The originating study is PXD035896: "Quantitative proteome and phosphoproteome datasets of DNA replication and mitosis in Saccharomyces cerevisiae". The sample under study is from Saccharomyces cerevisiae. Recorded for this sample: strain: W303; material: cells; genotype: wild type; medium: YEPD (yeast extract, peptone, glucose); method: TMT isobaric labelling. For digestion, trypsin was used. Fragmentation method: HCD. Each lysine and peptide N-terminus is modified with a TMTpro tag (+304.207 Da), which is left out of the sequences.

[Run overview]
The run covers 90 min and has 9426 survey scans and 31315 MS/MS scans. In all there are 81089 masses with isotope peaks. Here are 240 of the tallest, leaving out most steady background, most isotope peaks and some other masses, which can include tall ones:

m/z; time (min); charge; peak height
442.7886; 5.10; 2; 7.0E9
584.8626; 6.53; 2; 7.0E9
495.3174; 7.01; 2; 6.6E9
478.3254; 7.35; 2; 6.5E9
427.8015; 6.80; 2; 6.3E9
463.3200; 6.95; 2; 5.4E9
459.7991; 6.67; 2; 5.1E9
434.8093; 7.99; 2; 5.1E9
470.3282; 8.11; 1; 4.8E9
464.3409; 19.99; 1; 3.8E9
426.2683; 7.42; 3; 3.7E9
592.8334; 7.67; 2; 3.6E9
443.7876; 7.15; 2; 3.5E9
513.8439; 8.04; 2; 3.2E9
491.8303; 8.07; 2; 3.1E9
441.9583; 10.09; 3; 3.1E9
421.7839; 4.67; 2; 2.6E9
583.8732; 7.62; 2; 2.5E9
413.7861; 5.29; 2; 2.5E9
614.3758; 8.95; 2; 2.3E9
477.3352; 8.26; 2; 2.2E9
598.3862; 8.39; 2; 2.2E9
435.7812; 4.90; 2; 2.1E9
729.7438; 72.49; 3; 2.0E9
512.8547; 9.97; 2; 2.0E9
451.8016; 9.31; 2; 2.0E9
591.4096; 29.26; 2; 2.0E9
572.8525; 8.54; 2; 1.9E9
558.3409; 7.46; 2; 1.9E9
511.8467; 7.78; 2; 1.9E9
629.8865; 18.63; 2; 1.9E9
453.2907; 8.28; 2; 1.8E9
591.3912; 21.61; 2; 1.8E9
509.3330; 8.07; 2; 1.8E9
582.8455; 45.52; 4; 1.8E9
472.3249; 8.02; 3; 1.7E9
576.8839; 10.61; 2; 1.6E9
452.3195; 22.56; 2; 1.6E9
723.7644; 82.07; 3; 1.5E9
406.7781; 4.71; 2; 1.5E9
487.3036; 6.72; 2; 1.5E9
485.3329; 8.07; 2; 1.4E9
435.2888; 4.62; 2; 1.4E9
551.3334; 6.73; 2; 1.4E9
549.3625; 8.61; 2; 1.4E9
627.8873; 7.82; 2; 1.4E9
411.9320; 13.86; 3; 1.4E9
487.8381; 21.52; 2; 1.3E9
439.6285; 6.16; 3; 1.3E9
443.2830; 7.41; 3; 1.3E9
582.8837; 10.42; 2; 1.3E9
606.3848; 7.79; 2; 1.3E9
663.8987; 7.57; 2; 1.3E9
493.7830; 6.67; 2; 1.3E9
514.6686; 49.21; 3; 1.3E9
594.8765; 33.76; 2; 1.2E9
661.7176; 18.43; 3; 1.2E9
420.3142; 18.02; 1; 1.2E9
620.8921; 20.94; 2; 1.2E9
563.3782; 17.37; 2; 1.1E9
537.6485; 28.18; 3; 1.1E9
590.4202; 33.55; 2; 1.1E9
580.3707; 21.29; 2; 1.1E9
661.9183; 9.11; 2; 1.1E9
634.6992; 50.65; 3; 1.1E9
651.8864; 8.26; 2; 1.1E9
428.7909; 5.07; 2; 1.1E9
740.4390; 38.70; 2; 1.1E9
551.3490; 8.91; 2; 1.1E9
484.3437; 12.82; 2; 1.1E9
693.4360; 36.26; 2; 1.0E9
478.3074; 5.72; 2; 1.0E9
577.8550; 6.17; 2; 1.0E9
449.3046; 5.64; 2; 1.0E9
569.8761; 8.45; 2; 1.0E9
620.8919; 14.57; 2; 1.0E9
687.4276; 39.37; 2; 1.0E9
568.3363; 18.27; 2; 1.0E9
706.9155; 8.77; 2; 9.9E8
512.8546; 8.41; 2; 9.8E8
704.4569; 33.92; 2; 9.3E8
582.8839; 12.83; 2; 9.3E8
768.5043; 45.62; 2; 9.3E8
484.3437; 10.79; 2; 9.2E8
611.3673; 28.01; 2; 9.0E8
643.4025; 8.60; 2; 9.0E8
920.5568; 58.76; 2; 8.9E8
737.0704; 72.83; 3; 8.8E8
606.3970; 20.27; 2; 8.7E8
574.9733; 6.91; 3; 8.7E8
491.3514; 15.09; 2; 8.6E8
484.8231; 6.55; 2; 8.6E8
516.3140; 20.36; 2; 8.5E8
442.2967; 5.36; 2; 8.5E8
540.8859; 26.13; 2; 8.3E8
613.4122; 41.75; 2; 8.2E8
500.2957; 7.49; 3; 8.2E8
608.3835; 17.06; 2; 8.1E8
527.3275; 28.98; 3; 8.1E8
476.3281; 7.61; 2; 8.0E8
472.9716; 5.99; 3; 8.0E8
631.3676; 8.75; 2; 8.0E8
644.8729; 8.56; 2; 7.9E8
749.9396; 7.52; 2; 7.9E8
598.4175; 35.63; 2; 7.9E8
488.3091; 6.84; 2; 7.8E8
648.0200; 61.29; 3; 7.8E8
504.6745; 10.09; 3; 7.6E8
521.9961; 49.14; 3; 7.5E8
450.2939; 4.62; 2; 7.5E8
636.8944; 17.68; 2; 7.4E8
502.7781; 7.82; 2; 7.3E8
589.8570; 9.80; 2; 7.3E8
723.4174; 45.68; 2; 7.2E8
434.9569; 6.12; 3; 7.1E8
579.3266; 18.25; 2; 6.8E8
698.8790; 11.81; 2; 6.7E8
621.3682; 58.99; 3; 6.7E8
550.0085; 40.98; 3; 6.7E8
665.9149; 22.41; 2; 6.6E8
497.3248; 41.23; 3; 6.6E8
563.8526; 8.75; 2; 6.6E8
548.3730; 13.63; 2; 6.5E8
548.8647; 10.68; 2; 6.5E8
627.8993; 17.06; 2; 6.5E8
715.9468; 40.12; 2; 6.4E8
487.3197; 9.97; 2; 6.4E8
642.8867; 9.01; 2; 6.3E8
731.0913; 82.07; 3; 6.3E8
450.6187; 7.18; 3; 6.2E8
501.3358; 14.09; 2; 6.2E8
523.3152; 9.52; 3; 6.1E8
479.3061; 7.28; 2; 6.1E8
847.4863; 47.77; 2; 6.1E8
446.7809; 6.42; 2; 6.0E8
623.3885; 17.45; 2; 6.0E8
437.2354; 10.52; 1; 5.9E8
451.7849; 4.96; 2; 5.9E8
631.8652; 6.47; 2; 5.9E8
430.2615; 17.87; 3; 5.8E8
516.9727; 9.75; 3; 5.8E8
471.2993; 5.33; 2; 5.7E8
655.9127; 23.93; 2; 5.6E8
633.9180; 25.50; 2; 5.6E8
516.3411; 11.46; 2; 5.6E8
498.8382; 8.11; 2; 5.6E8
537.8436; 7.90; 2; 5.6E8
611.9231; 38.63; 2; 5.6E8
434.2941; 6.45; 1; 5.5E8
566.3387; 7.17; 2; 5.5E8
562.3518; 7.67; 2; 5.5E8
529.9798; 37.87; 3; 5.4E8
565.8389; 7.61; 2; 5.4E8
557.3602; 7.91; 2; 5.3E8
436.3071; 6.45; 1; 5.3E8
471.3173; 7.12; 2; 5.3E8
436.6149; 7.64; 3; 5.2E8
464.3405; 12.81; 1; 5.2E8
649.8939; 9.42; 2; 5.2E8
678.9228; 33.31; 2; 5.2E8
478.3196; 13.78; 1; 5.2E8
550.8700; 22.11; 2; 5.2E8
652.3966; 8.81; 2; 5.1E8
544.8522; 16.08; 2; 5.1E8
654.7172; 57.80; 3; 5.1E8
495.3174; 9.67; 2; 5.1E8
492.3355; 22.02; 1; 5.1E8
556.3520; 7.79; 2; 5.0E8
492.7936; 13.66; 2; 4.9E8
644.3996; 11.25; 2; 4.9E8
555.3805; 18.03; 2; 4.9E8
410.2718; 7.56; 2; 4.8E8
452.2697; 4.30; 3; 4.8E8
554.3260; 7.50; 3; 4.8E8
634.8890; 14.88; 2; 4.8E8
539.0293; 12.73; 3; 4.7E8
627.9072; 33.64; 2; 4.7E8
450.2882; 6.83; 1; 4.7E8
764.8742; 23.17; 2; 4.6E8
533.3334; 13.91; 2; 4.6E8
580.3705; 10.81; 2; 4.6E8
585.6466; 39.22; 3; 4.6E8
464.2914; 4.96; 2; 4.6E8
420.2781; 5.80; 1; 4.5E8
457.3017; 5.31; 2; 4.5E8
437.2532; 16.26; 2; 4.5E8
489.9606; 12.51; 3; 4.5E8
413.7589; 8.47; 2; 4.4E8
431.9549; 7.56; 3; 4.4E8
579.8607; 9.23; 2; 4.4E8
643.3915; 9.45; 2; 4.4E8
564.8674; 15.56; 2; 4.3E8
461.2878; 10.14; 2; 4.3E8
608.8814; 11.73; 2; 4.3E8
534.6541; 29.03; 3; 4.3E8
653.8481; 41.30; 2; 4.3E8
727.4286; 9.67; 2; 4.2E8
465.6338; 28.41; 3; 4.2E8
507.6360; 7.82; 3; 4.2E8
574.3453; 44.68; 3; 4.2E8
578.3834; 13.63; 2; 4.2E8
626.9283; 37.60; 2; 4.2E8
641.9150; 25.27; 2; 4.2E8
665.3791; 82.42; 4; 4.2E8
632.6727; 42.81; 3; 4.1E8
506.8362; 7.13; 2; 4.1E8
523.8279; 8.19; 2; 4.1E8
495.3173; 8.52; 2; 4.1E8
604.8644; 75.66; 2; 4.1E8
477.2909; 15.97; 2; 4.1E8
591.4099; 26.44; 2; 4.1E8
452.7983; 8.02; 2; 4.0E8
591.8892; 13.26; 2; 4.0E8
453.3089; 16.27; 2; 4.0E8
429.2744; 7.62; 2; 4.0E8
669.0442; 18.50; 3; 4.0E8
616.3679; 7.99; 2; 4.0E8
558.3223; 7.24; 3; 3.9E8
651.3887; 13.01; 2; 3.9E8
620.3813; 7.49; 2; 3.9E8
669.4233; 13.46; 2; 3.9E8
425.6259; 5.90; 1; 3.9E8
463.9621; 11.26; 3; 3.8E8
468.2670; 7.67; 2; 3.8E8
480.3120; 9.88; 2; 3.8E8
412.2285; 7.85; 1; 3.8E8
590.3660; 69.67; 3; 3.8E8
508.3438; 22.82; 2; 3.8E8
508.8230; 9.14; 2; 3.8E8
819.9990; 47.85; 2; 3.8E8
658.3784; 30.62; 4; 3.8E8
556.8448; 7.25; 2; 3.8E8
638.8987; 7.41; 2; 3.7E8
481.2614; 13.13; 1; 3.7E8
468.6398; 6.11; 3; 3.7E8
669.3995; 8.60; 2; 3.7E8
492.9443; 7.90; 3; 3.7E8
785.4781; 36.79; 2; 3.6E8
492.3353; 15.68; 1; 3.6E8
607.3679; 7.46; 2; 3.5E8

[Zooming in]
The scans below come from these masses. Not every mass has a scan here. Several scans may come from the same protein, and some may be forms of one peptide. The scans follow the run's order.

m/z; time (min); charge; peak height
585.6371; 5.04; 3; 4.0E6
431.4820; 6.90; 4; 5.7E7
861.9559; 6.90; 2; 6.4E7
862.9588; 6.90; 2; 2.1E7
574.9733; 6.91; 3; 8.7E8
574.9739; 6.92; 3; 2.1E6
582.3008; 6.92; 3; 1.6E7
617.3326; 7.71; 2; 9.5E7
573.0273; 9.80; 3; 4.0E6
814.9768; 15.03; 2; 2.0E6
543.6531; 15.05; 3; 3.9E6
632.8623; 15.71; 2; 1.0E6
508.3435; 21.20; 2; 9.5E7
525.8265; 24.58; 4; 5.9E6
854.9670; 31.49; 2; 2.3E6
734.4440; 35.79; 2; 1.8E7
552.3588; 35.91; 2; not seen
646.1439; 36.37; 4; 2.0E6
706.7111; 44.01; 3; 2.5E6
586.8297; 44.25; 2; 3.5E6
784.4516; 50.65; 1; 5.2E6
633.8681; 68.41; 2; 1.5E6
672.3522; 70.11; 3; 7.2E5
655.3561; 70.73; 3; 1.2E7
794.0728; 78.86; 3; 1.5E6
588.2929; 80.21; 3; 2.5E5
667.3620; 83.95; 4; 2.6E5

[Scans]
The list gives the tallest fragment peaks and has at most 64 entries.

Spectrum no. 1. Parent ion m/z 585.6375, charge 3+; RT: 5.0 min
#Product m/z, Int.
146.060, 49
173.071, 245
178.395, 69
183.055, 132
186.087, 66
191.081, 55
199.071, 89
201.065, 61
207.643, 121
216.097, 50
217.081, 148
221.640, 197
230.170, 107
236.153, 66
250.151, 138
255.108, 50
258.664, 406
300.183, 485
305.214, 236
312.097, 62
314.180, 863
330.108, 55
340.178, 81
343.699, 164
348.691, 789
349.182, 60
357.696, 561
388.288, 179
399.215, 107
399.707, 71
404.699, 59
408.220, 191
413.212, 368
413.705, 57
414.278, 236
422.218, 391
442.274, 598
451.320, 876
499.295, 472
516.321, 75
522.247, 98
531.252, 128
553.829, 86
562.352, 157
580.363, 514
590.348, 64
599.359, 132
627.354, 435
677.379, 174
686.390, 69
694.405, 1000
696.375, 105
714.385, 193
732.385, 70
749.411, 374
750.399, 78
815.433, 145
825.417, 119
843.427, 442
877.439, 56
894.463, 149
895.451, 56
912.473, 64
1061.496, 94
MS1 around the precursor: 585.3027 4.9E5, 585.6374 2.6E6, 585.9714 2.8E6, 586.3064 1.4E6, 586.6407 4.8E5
Top candidate: HGQSEW[Dioxidation]NEK
Estimated confidence: probable
What each peak is: y(1)+ = 451.32 | y(2)+ = 580.36 | y(3)+ = 694.41 | y(4)+ = 912.47 | b(1)+ = 442.27 | b(1)++ = 221.64 | b(2)+ = 499.30 | b(2)++ = 250.15 | b(3)+ = 627.35 | b(3)++ = 314.18 | b(4)+ = 714.39 | b(4)++ = 357.70 | b(5)+ = 843.43 | b(5)++ = 422.22 | b(6)+ = 1061.50 | b(6)++ = 531.25 | y(2)-H2O+ = 562.35 | y(3)-NH3+ = 677.38 | y(4)-H2O+ = 894.46 | y(4)-NH3+ = 895.45 | b(4)-H2O+ = 696.38 | b(4)-H2O++ = 348.69 | b(4)-NH3++ = 349.18 | b(5)-H2O+ = 825.42 | b(5)-H2O++ = 413.21 | b(5)-NH3++ = 413.71 | b(6)-H2O++ = 522.25 | a(1)+ = 414.28 | a(3)+ = 599.36 | a(4)+ = 686.39 | a(5)+ = 815.43 | int(GQ) = 186.09 | int(SE-H2O) = 199.07 | int(QS) = 216.10 | int(SE) = 217.08 | cleaved tag = 305.21

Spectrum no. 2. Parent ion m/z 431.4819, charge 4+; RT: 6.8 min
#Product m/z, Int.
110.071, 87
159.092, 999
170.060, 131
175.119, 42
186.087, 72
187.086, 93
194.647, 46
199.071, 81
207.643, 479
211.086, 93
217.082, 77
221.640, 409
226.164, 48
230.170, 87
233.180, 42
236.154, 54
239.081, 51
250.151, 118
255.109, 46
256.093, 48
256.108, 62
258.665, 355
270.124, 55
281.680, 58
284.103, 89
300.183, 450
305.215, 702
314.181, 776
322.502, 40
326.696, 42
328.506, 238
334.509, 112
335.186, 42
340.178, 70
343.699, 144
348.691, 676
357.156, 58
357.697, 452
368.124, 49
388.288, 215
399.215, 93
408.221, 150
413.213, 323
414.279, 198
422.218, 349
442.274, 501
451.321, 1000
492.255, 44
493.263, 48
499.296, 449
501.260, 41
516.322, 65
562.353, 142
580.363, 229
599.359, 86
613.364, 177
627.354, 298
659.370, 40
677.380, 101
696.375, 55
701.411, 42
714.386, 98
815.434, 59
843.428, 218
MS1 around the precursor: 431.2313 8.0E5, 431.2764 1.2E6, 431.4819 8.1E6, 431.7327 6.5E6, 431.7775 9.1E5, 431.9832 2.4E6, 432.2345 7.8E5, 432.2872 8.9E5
Against scan 1, the neutral mass is about 31.99 Da lighter. Recurring here: scan 1's b(3)+, b(3)++, b(4)+, b(4)++, b(5)+, b(5)++, y(1)+ and y(2)+.
Top candidate: HGQSEWNEK
Estimated confidence: secure
What each peak is: y(1)+ = 451.32 | y(1)++ = 226.16 | y(2)+ = 580.36 | b(1)+ = 442.27 | b(1)++ = 221.64 | b(2)+ = 499.30 | b(2)++ = 250.15 | b(3)+ = 627.35 | b(3)++ = 314.18 | b(4)+ = 714.39 | b(4)++ = 357.70 | b(5)+ = 843.43 | b(5)++ = 422.22 | y(2)-H2O+ = 562.35 | y(2)-H2O++ = 281.68 | y(3)-NH3+ = 677.38 | b(4)-H2O+ = 696.38 | b(4)-H2O++ = 348.69 | b(5)-H2O++ = 413.21 | a(1)+ = 414.28 | a(3)+ = 599.36 | a(5)+ = 815.43 | int(GQ) = 186.09 | int(SE-H2O) = 199.07 | int(SE) = 217.08 | imm. H = 110.07 | imm. W = 159.09 | cleaved tag = 305.22

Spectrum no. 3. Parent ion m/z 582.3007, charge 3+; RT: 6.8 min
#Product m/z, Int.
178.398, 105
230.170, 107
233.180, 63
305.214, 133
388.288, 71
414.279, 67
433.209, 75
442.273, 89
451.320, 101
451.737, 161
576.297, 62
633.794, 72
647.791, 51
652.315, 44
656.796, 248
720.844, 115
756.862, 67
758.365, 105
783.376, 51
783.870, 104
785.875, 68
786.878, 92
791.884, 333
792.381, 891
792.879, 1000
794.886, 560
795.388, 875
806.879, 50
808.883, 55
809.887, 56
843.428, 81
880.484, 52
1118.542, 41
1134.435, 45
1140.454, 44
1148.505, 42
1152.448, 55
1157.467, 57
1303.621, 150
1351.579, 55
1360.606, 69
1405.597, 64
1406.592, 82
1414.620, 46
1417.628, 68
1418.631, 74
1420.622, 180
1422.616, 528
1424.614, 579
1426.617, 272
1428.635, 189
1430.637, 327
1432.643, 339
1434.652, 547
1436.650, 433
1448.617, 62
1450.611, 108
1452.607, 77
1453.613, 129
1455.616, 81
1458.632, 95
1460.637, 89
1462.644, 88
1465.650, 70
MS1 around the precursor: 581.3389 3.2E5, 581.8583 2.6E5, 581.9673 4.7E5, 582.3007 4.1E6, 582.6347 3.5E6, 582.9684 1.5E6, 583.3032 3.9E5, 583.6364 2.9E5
Top candidate: no reliable match

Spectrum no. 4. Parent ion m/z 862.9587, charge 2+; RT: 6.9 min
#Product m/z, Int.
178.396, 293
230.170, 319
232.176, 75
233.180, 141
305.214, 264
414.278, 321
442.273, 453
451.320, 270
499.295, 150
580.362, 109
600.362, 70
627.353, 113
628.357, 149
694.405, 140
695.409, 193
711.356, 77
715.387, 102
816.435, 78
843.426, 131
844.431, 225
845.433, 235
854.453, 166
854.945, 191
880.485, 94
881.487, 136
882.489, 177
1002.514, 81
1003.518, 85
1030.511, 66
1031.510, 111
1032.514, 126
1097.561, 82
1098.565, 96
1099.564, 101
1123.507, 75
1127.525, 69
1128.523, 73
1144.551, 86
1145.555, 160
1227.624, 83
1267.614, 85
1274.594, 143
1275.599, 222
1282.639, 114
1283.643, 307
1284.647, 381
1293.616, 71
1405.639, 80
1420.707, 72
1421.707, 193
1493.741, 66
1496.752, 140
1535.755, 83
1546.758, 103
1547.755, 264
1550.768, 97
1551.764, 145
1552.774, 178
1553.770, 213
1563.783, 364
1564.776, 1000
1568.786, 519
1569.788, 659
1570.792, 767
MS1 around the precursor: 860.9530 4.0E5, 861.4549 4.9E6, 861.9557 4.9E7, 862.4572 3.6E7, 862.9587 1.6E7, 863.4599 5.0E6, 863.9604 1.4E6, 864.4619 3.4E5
Top candidate: HGQSEWNEK at M+2
Estimated confidence: probable
What each peak is: y(1)+ = 451.32 | y(2)+ = 580.36 | y(3)+ = 694.41 | y(4)+ = 880.49 | b(1)+ = 442.27 | b(2)+ = 499.30 | b(3)+ = 627.35 | b(5)+ = 843.43 | a(1)+ = 414.28 | cleaved tag = 305.21 | b(3)+ M+1 = 628.36 | y(3)+ M+1 = 695.41 | b(5)+ M+1 = 844.43 | b(5)+ M+2 = 845.43 | y(4)+ M+1 = 881.49 | y(4)+ M+2 = 882.49

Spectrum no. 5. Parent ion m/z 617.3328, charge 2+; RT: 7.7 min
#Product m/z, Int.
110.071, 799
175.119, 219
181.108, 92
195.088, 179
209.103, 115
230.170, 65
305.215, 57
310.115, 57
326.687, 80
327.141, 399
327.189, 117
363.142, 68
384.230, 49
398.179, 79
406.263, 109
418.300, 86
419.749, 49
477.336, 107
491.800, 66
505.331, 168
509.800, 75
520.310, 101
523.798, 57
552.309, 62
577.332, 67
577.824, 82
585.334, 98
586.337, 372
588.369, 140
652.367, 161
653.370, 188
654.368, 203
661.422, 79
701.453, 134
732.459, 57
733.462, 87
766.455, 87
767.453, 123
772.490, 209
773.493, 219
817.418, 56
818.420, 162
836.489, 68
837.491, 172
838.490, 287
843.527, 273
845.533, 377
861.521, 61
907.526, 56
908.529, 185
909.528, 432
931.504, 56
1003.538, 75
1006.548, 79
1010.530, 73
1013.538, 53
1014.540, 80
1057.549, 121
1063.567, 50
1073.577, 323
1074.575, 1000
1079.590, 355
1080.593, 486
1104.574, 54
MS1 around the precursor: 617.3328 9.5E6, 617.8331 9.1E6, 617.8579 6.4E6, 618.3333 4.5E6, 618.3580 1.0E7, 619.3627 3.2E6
Top candidate: TVM[Oxidation]IAAHGN
Estimated confidence: uncertain
What each peak is: y(3)+ = 327.14 | y(4)+ = 398.18 | b(1)+ = 406.26 | b(2)+ = 505.33 | b(3)+ = 652.37 | b(5)+ = 836.49 | b(6)+ = 907.53 | y(3)-NH3+ = 310.12 | b(3)-CH4SO+ = 588.37 | b(4)-CH4SO+ = 701.45 | b(5)-CH4SO+ = 772.49 | b(6)-CH4SO+ = 843.53 | a(2)+ = 477.34 | precursor-CH4SO++ = 585.33 | imm. H = 110.07 | cleaved tag = 305.22

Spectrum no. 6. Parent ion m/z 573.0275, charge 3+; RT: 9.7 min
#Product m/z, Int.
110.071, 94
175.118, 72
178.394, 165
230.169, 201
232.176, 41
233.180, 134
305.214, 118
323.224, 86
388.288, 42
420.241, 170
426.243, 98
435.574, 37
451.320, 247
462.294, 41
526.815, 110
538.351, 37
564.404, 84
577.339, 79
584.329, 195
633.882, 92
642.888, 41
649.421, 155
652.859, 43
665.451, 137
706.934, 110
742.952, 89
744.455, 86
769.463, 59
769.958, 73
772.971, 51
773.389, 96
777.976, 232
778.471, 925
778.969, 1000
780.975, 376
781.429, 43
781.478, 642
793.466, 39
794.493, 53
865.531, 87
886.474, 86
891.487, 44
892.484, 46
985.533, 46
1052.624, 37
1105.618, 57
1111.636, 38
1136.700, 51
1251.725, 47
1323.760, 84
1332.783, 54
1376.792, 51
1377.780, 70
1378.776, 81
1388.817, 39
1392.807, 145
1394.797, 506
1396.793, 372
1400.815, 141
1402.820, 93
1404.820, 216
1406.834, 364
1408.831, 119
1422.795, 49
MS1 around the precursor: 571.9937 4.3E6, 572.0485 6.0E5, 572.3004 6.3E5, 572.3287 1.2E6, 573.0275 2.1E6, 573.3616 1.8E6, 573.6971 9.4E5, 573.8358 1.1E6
Top candidate: DKAETLK
Estimated confidence: probable
What each peak is: y(1)+ = 451.32 | y(2)+ = 564.40 | y(3)+ = 665.45 | y(4)+ = 794.49 | y(5)+ = 865.53 | y(6)++ = 649.42 | b(1)+ = 420.24 | b(3)++ = 462.29 | b(4)+ = 1052.62 | b(4)++ = 526.82 | b(5)++ = 577.34 | b(6)++ = 633.88 | cleaved tag = 305.21

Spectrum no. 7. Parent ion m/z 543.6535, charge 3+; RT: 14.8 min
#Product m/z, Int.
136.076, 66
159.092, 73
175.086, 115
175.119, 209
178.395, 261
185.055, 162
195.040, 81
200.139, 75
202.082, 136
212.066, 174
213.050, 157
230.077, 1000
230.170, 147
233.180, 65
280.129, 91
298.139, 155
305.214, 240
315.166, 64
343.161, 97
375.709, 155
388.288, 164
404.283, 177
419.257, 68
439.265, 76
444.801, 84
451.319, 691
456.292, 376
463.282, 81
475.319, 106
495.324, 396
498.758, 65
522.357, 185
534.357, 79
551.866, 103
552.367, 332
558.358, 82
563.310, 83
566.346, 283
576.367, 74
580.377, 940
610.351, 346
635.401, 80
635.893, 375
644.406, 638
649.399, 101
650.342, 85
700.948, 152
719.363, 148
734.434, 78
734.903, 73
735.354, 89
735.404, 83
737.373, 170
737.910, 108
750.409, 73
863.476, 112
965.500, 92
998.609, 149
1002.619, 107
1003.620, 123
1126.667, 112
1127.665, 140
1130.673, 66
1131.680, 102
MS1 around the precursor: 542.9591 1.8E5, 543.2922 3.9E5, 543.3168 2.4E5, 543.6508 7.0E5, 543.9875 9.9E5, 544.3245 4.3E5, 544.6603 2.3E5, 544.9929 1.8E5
Top candidate: NSGSSLNLTK
Estimated confidence: probable
What each peak is: y(1)+ = 451.32 | y(2)+ = 552.37 | b(1)+ = 419.26 | b(3)+ = 563.31 | b(4)+ = 650.34 | b(5)+ = 737.37 | y(2)-H2O+ = 534.36 | b(5)-H2O+ = 719.36 | cleaved tag = 305.21

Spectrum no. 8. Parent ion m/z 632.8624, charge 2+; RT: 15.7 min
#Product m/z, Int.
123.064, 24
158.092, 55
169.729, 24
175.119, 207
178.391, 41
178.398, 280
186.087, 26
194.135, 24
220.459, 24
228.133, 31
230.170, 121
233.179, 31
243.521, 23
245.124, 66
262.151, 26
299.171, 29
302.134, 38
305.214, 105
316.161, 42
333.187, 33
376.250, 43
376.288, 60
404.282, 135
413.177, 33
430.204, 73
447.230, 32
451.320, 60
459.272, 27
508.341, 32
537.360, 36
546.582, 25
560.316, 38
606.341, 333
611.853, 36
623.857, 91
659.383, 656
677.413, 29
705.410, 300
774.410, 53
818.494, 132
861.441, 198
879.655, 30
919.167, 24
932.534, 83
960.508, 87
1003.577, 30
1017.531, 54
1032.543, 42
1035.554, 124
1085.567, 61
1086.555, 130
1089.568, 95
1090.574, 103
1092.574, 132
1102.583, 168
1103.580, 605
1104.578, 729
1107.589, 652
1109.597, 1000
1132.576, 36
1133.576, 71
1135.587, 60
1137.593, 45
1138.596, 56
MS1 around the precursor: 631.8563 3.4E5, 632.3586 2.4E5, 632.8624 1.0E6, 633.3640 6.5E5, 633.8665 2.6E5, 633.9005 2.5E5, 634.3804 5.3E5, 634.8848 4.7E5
Top candidate: VSDVLNASR
Estimated confidence: secure
What each peak is: y(1)+ = 175.12 | y(2)+ = 262.15 | y(3)+ = 333.19 | y(4)+ = 447.23 | y(5)+ = 560.32 | y(6)+ = 659.38 | y(7)+ = 774.41 | y(8)+ = 861.44 | b(1)+ = 404.28 | b(3)+ = 606.34 | b(4)+ = 705.41 | b(5)+ = 818.49 | b(6)+ = 932.53 | b(7)+ = 1003.58 | y(1)-NH3+ = 158.09 | y(2)-NH3+ = 245.12 | y(3)-NH3+ = 316.16 | y(4)-NH3+ = 430.20 | a(1)+ = 376.29 | a(4)+ = 677.41 | precursor-H2O++ = 623.86 | int(LNA) = 299.17 | int(SDV) = 302.13 | cleaved tag = 305.21

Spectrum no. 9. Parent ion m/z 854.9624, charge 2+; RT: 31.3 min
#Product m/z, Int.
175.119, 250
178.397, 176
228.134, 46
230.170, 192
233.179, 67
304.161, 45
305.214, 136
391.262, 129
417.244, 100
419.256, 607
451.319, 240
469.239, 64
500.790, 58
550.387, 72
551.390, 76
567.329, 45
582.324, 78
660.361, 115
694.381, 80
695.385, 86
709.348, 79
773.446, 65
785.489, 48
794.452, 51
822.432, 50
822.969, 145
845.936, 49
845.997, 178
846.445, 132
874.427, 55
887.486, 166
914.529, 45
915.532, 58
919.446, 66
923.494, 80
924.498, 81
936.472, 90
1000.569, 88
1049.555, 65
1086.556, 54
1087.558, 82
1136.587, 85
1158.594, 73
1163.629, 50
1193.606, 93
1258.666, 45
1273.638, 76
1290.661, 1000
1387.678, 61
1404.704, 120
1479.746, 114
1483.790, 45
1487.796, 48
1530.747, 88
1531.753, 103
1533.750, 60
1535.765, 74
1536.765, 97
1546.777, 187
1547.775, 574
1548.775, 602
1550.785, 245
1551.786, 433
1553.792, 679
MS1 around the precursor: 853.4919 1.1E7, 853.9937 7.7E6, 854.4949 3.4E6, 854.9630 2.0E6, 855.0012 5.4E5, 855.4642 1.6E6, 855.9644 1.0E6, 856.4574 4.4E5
Top candidate: NPGSINIYEIER
Estimated confidence: secure
What each peak is: y(1)+ = 175.12 | y(2)+ = 304.16 | y(3)+ = 417.24 | y(5)+ = 709.35 | y(6)+ = 822.43 | y(7)+ = 936.47 | y(8)+ = 1049.56 | y(9)+ = 1136.59 | y(10)+ = 1193.61 | y(11)+ = 1290.66 | b(1)+ = 419.26 | b(4)+ = 660.36 | b(5)+ = 773.45 | b(6)+ = 887.49 | b(7)+ = 1000.57 | b(8)+ = 1163.63 | y(7)-NH3+ = 919.45 | y(11)-NH3+ = 1273.64 | a(1)+ = 391.26 | precursor-NH3++ = 846.45 | int(PGSIN) = 469.24 | int(PGSINI) = 582.32 | cleaved tag = 305.21

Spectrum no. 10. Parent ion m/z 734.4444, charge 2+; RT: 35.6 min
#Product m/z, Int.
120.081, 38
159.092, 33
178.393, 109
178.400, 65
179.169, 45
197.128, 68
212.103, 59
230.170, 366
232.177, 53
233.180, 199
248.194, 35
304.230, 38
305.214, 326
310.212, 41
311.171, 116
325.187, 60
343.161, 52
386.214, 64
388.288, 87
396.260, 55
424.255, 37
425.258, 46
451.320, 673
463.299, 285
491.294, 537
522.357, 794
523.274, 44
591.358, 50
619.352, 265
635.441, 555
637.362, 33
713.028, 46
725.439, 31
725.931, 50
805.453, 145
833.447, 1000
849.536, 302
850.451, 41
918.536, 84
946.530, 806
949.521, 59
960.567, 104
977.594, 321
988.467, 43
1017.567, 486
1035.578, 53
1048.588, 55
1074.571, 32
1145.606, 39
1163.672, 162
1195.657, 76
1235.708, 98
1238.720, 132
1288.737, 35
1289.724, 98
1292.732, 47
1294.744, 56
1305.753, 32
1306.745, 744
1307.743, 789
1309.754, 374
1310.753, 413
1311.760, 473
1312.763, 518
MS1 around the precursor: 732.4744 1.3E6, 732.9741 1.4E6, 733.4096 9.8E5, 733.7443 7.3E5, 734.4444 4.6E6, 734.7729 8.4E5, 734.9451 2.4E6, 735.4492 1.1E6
Top candidate: WQDVIAK
Estimated confidence: probable
What each peak is: y(1)+ = 451.32 | y(2)+ = 522.36 | y(3)+ = 635.44 | y(5)+ = 849.54 | y(6)+ = 977.59 | b(1)+ = 491.29 | b(2)+ = 619.35 | b(4)+ = 833.45 | b(5)+ = 946.53 | b(6)+ = 1017.57 | y(6)-NH3+ = 960.57 | a(1)+ = 463.30 | a(2)+ = 591.36 | a(4)+ = 805.45 | a(5)+ = 918.54 | precursor-H2O++ = 725.44 | precursor-NH3++ = 725.93 | int(QDV) = 343.16 | imm. W = 159.09 | cleaved tag = 305.21

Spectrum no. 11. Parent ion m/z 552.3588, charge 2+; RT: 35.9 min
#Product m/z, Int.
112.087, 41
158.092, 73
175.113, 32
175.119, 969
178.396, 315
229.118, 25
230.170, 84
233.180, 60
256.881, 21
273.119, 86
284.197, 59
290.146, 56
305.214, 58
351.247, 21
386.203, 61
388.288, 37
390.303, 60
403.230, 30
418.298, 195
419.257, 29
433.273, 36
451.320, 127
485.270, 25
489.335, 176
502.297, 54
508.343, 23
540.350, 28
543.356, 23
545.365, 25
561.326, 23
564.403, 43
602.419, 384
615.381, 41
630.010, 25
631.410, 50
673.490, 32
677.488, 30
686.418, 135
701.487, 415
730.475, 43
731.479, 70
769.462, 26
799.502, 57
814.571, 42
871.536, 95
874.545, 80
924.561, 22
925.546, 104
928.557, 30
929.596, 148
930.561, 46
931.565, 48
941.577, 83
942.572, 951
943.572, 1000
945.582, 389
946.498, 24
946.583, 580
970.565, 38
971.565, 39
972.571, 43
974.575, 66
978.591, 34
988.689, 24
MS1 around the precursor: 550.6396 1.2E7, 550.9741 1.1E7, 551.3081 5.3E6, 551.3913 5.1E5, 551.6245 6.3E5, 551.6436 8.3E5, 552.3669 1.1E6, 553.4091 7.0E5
Top candidate: LALVIDR
Estimated confidence: secure
What each peak is: y(1)+ = 175.12 | y(2)+ = 290.15 | y(3)+ = 403.23 | y(4)+ = 502.30 | y(5)+ = 615.38 | y(6)+ = 686.42 | b(1)+ = 418.30 | b(2)+ = 489.34 | b(3)+ = 602.42 | b(4)+ = 701.49 | b(5)+ = 814.57 | b(6)+ = 929.60 | y(1)-NH3+ = 158.09 | y(2)-NH3+ = 273.12 | y(3)-NH3+ = 386.20 | y(4)-NH3+ = 485.27 | a(1)+ = 390.30 | a(4)+ = 673.49 | precursor-H2O++ = 543.36 | int(ALV) = 284.20 | imm. R-NH3 = 112.09 | cleaved tag = 305.21

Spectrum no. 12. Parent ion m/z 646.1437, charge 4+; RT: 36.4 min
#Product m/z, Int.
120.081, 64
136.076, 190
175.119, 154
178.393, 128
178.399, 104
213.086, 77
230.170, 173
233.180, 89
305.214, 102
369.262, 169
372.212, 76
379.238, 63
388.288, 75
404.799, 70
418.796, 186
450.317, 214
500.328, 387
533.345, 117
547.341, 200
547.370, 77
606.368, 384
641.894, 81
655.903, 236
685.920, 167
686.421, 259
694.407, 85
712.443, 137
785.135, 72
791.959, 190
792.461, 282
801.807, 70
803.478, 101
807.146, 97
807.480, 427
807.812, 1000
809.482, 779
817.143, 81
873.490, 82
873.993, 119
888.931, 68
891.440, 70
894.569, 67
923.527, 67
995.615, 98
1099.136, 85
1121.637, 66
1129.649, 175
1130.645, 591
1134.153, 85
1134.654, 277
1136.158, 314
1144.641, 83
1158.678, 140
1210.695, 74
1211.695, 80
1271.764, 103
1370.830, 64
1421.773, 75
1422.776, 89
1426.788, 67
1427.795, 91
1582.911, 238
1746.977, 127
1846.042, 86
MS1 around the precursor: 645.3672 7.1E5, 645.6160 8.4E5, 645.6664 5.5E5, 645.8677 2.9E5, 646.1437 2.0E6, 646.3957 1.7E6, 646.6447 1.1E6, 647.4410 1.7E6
Top candidate: KVYPDVLYTSKLSR
Estimated confidence: secure
What each peak is: y(1)+ = 175.12 | y(5)+ = 894.57 | y(6)+ = 995.62 | y(7)+ = 1158.68 | y(8)+ = 1271.76 | y(9)+ = 1370.83 | y(9)++ = 685.92 | y(11)+ = 1582.91 | y(11)++ = 791.96 | y(12)++ = 873.49 | b(1)++ = 369.26 | b(2)++ = 418.80 | b(3)++ = 500.33 | b(5)++ = 606.37 | b(6)++ = 655.90 | b(7)++ = 712.44 | imm. Y = 136.08 | cleaved tag = 305.21 | y(9)++ M+1 = 686.42 | y(11)++ M+1 = 792.46 | y(12)++ M+1 = 873.99

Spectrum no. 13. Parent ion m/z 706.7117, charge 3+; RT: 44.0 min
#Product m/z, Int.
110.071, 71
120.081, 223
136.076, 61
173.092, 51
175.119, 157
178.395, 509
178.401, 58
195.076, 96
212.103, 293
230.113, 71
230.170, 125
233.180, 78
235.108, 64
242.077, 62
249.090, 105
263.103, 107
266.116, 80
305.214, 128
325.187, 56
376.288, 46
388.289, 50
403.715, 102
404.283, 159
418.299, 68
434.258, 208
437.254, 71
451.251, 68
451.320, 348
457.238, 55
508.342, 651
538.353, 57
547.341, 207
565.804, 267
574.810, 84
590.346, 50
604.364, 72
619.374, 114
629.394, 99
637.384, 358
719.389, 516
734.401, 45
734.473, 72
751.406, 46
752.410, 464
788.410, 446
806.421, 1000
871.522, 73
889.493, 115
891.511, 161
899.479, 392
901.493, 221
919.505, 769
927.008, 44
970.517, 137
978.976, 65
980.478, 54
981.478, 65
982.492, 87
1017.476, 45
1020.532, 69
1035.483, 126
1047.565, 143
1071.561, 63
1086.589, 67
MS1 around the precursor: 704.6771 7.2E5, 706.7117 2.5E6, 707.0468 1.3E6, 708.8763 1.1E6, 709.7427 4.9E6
Top candidate: ELGDSLQTAFDEGK
Estimated confidence: secure
What each peak is: y(1)+ = 451.32 | y(2)+ = 508.34 | y(3)+ = 637.38 | y(4)+ = 752.41 | y(5)+ = 899.48 | y(6)+ = 970.52 | y(7)+ = 1071.56 | b(1)+ = 434.26 | b(2)+ = 547.34 | b(3)+ = 604.36 | b(4)+ = 719.39 | b(5)+ = 806.42 | b(6)+ = 919.51 | b(7)+ = 1047.57 | y(3)-H2O+ = 619.37 | y(4)-H2O+ = 734.40 | b(5)-H2O+ = 788.41 | b(6)-H2O+ = 901.49 | a(6)+ = 891.51 | int(TA) = 173.09 | int(QT-H2O) = 212.10 | int(QT) = 230.11 | int(FD-CO) = 235.11 | int(FD) = 263.10 | imm. F = 120.08 | cleaved tag = 305.21

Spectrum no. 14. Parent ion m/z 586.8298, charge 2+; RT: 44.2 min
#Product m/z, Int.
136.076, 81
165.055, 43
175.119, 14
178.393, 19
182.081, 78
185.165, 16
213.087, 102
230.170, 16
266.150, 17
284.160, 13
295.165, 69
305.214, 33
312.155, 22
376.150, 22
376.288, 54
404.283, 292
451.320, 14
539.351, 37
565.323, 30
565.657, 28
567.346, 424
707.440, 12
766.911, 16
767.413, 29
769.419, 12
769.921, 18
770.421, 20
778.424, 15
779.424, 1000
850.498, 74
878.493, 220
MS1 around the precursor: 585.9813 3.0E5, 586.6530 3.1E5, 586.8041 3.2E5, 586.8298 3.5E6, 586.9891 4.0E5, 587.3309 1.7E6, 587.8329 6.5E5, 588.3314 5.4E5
Top candidate: VYPDVLY
Estimated confidence: probable
What each peak is: y(1)+ = 182.08 | y(2)+ = 295.17 | b(1)+ = 404.28 | b(2)+ = 567.35 | b(4)+ = 779.42 | b(5)+ = 878.49 | a(1)+ = 376.29 | a(2)+ = 539.35 | a(5)+ = 850.50 | int(PD) = 213.09 | int(PDV) = 312.16 | int(YPD) = 376.15 | imm. Y = 136.08 | cleaved tag = 305.21

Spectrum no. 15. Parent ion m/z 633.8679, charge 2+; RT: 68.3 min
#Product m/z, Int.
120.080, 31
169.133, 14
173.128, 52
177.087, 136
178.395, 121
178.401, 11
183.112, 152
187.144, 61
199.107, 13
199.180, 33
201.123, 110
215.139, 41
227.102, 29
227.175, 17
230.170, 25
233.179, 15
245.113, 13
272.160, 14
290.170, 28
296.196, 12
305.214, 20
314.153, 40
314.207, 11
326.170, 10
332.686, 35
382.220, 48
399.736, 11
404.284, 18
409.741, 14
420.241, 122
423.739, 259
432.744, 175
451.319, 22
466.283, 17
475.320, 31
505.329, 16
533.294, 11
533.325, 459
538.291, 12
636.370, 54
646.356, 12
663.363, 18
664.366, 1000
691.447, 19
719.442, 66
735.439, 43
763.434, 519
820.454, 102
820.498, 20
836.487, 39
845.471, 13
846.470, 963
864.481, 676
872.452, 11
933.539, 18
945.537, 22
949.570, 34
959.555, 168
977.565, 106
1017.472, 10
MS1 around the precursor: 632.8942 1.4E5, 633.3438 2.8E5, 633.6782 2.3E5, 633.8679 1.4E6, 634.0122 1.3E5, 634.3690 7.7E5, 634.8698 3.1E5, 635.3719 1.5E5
Top candidate: DLMVTIISA
Estimated confidence: secure
What each peak is: y(2)+ = 177.09 | y(3)+ = 290.17 | b(1)+ = 420.24 | b(2)+ = 533.33 | b(3)+ = 664.37 | b(4)+ = 763.43 | b(5)+ = 864.48 | b(6)+ = 977.57 | y(3)-H2O+ = 272.16 | b(3)-H2O+ = 646.36 | b(5)-H2O+ = 846.47 | b(6)-H2O+ = 959.56 | a(2)+ = 505.33 | a(3)+ = 636.37 | a(4)+ = 735.44 | a(5)+ = 836.49 | a(6)+ = 949.57 | int(VT-CO) = 173.13 | int(VT-H2O) = 183.11 | int(TI-CO) = 187.14 | int(II-CO) = 199.18 | int(VT) = 201.12 | int(TI) = 215.14 | int(II) = 227.18 | int(VTI-H2O) = 296.20 | int(VTI) = 314.21 | cleaved tag = 305.21

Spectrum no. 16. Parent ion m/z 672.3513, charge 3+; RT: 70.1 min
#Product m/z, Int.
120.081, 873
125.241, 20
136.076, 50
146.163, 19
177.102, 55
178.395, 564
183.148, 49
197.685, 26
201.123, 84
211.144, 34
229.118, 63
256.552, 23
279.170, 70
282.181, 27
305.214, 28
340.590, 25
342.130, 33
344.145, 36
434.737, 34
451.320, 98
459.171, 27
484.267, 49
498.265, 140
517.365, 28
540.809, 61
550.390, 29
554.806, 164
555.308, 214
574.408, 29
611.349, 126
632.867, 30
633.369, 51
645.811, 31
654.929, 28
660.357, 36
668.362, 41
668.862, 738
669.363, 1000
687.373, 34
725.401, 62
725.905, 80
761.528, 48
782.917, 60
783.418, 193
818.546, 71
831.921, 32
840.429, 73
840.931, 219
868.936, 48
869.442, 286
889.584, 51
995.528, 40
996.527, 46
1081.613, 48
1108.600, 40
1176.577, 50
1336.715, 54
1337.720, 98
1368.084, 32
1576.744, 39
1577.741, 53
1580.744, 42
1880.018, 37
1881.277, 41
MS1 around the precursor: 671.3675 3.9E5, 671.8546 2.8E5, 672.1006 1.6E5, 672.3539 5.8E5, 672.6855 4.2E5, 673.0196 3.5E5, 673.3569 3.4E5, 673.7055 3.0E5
Top candidate: RNEYQLLDIDDGFL
Estimated confidence: secure
What each peak is: y(2)+ = 279.17 | b(5)+ = 995.53 | b(5)++ = 498.27 | b(6)+ = 1108.60 | b(6)++ = 554.81 | b(7)++ = 611.35 | b(8)+ = 1336.72 | b(8)++ = 668.86 | b(9)++ = 725.40 | b(10)++ = 782.92 | b(11)++ = 840.43 | b(12)++ = 868.94 | b(3)-NH3+ = 687.37 | b(11)-NH3++ = 831.92 | int(DID) = 344.15 | int(DIDD) = 459.17 | imm. F = 120.08 | imm. Y = 136.08 | cleaved tag = 305.21 | b(6)++ M+1 = 555.31 | b(8)++ M+1 = 669.36 | b(9)++ M+1 = 725.91 | b(5)+ M+1 = 996.53

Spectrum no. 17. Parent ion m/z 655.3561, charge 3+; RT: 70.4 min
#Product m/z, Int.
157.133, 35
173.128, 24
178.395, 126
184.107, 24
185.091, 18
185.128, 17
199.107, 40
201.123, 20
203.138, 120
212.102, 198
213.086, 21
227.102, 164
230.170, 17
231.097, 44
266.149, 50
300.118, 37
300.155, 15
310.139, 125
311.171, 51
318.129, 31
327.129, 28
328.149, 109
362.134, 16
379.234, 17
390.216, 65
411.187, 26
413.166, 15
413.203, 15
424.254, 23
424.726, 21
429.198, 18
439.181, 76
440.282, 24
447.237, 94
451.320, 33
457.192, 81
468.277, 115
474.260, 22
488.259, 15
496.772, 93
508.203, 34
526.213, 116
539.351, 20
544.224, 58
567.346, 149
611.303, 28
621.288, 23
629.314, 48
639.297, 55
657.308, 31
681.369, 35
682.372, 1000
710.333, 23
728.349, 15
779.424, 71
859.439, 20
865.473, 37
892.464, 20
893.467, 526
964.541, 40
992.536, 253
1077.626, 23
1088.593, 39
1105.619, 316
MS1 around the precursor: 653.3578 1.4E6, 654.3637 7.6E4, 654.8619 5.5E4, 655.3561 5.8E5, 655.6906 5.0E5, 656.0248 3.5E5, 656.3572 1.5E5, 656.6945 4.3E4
Top candidate: YVDPNVLPETESLAL
Estimated confidence: secure
What each peak is: y(2)+ = 203.14 | y(8)+ = 859.44 | b(1)+ = 468.28 | b(2)+ = 567.35 | b(3)+ = 682.37 | b(4)+ = 779.42 | b(5)+ = 893.47 | b(6)+ = 992.54 | b(7)+ = 1105.62 | y(2)-H2O+ = 185.13 | b(7)-NH3+ = 1088.59 | a(1)+ = 440.28 | a(2)+ = 539.35 | a(5)+ = 865.47 | a(6)+ = 964.54 | a(7)+ = 1077.63 | int(SL-CO) = 173.13 | int(PN-CO) = 184.11 | int(DP-CO) = 185.09 | int(PE-CO) = 199.11 | int(SL) = 201.12 | int(PN) = 212.10 | int(DP) = 213.09 | int(PE) = 227.10 | int(ET) = 231.10 | int(TES-H2O) = 300.12 | int(PET-H2O) = 310.14 | int(PNV) = 311.17 | int(TES) = 318.13 | int(DPN) = 327.13 | int(PET) = 328.15 | int(PNVL) = 424.25 | int(PETE) = 457.19 | int(PETES) = 544.22 | int(PETESL) = 657.31

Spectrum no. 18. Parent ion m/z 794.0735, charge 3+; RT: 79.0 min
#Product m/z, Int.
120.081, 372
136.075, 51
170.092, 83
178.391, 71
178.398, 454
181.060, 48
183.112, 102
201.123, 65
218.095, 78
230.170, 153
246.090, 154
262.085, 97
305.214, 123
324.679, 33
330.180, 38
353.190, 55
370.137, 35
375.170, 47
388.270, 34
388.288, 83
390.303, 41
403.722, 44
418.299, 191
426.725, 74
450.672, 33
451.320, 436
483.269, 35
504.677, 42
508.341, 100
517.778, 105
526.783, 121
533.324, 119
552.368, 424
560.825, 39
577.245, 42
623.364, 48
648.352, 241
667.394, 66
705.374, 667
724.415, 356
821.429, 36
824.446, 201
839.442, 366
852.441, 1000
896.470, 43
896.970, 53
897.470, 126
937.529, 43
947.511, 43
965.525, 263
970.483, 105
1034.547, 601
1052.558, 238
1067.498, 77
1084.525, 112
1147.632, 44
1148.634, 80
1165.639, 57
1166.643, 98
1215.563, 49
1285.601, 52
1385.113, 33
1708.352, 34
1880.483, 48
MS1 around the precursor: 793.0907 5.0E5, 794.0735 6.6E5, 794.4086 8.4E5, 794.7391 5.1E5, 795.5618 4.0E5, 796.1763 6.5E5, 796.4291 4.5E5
Top candidate: IDDGFLSLMNMDGDTK
Estimated confidence: secure
What each peak is: y(1)+ = 451.32 | y(2)+ = 552.37 | y(3)+ = 667.39 | y(4)+ = 724.42 | y(5)+ = 839.44 | y(6)+ = 970.48 | y(7)+ = 1084.53 | y(8)+ = 1215.56 | b(1)+ = 418.30 | b(2)+ = 533.32 | b(3)+ = 648.35 | b(4)+ = 705.37 | b(5)+ = 852.44 | b(6)+ = 965.53 | b(7)+ = 1052.56 | b(8)+ = 1165.64 | y(5)-H2O+ = 821.43 | y(7)-NH3+ = 1067.50 | b(6)-H2O+ = 947.51 | b(7)-H2O+ = 1034.55 | b(8)-H2O+ = 1147.63 | a(1)+ = 390.30 | a(5)+ = 824.45 | a(6)+ = 937.53 | int(LS-H2O) = 183.11 | int(LS) = 201.12 | int(MN-CO) = 218.10 | int(MN) = 246.09 | imm. F = 120.08 | cleaved tag = 305.21

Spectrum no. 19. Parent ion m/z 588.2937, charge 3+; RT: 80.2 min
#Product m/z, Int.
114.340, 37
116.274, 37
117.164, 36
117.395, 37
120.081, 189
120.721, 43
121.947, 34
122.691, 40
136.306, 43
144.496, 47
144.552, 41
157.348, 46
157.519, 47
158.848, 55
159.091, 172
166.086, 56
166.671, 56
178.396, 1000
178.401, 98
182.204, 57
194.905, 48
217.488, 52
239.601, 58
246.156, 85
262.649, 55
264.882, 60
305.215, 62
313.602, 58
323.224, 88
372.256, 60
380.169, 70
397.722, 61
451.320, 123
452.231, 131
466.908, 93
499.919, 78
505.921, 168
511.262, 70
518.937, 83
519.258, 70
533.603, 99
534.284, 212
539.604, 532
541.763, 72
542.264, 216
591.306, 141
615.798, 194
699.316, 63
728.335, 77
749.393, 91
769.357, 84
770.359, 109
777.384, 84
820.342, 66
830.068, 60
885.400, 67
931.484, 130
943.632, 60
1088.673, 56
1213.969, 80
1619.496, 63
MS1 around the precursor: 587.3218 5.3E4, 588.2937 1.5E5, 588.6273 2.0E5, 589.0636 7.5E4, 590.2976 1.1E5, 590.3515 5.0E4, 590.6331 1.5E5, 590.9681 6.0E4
Top candidate: no peptide assigned

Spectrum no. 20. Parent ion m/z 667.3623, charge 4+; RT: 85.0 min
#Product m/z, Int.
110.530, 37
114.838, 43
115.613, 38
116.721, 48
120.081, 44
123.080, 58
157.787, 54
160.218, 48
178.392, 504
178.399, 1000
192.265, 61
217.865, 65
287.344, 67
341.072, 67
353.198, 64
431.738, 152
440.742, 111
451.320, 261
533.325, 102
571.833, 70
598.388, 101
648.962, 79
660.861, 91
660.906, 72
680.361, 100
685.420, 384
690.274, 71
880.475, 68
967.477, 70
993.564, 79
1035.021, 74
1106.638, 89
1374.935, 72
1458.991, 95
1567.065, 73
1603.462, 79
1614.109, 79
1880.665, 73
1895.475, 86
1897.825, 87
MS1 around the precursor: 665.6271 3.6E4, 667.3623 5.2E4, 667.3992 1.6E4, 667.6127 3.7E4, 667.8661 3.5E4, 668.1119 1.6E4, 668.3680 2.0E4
Top candidate: DLM[Oxidation]VTIISAM[Oxidation]GEEAAISFK
Estimated confidence: probable
What each peak is: y(1)+ = 451.32 | y(2)+ = 598.39 | y(3)+ = 685.42 | b(2)+ = 533.33 | b(3)+ = 680.36 | b(5)+ = 880.48 | b(6)+ = 993.56 | b(7)+ = 1106.64 | imm. F = 120.08

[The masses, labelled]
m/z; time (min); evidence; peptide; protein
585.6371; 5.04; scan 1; HGQSEW[Dioxidation]NEK; GPM1
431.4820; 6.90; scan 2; HGQSEWNEK; GPM1
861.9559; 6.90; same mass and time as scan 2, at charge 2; HGQSEWNEK; GPM1
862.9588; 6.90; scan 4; HGQSEWNEK at M+2; GPM1
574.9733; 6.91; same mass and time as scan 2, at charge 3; HGQSEWNEK; GPM1
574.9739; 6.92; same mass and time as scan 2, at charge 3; HGQSEWNEK; GPM1
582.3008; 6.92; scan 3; not assigned; -
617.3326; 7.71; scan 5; TVM[Oxidation]IAAHGN (uncertain); GPM1, if the peptide is right
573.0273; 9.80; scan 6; DKAETLK; GPM1
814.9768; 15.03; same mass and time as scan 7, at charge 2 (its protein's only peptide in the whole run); NSGSSLNLTK; ERB1 (rests on one peptide)
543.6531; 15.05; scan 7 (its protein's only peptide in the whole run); NSGSSLNLTK; ERB1 (rests on one peptide)
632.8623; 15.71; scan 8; VSDVLNASR; ATP4
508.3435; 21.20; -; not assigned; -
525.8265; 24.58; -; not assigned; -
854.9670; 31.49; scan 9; NPGSINIYEIER; TIF34
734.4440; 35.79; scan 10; WQDVIAK; GPM1
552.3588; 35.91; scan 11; LALVIDR; GPM1
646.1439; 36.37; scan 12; KVYPDVLYTSKLSR; GPM1
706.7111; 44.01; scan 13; ELGDSLQTAFDEGK; HYP2
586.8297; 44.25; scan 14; VYPDVLY; GPM1
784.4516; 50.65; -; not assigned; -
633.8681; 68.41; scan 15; DLMVTIISA; HYP2 (or a close relative)
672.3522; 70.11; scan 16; RNEYQLLDIDDGFL; HYP2
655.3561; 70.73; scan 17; YVDPNVLPETESLAL; GPM1
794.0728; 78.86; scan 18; IDDGFLSLMNMDGDTK; HYP2
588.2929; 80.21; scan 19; not assigned; -
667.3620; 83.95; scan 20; DLM[Oxidation]VTIISAM[Oxidation]GEEAAISFK; HYP2 (or a close relative)

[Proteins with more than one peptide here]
- Scans 1, 2, 4, 6, 10, 11, 12, 14 and 17: 7 peptides of Phosphoglycerate mutase 1 (GPM1, P00950). These scans cover residues 9-17, 47-60, 97-103, 140-158 and 163-169 of its 247 residues. Scan 5 may belong here too.
- Scans 13, 15, 16, 18 and 20: 5 peptides of Eukaryotic translation initiation factor 5A-1 (HYP2, P23301). These scans cover residues 87-110 and 119-151 of its 157 residues. 2 of the peptides could also come from a close relative.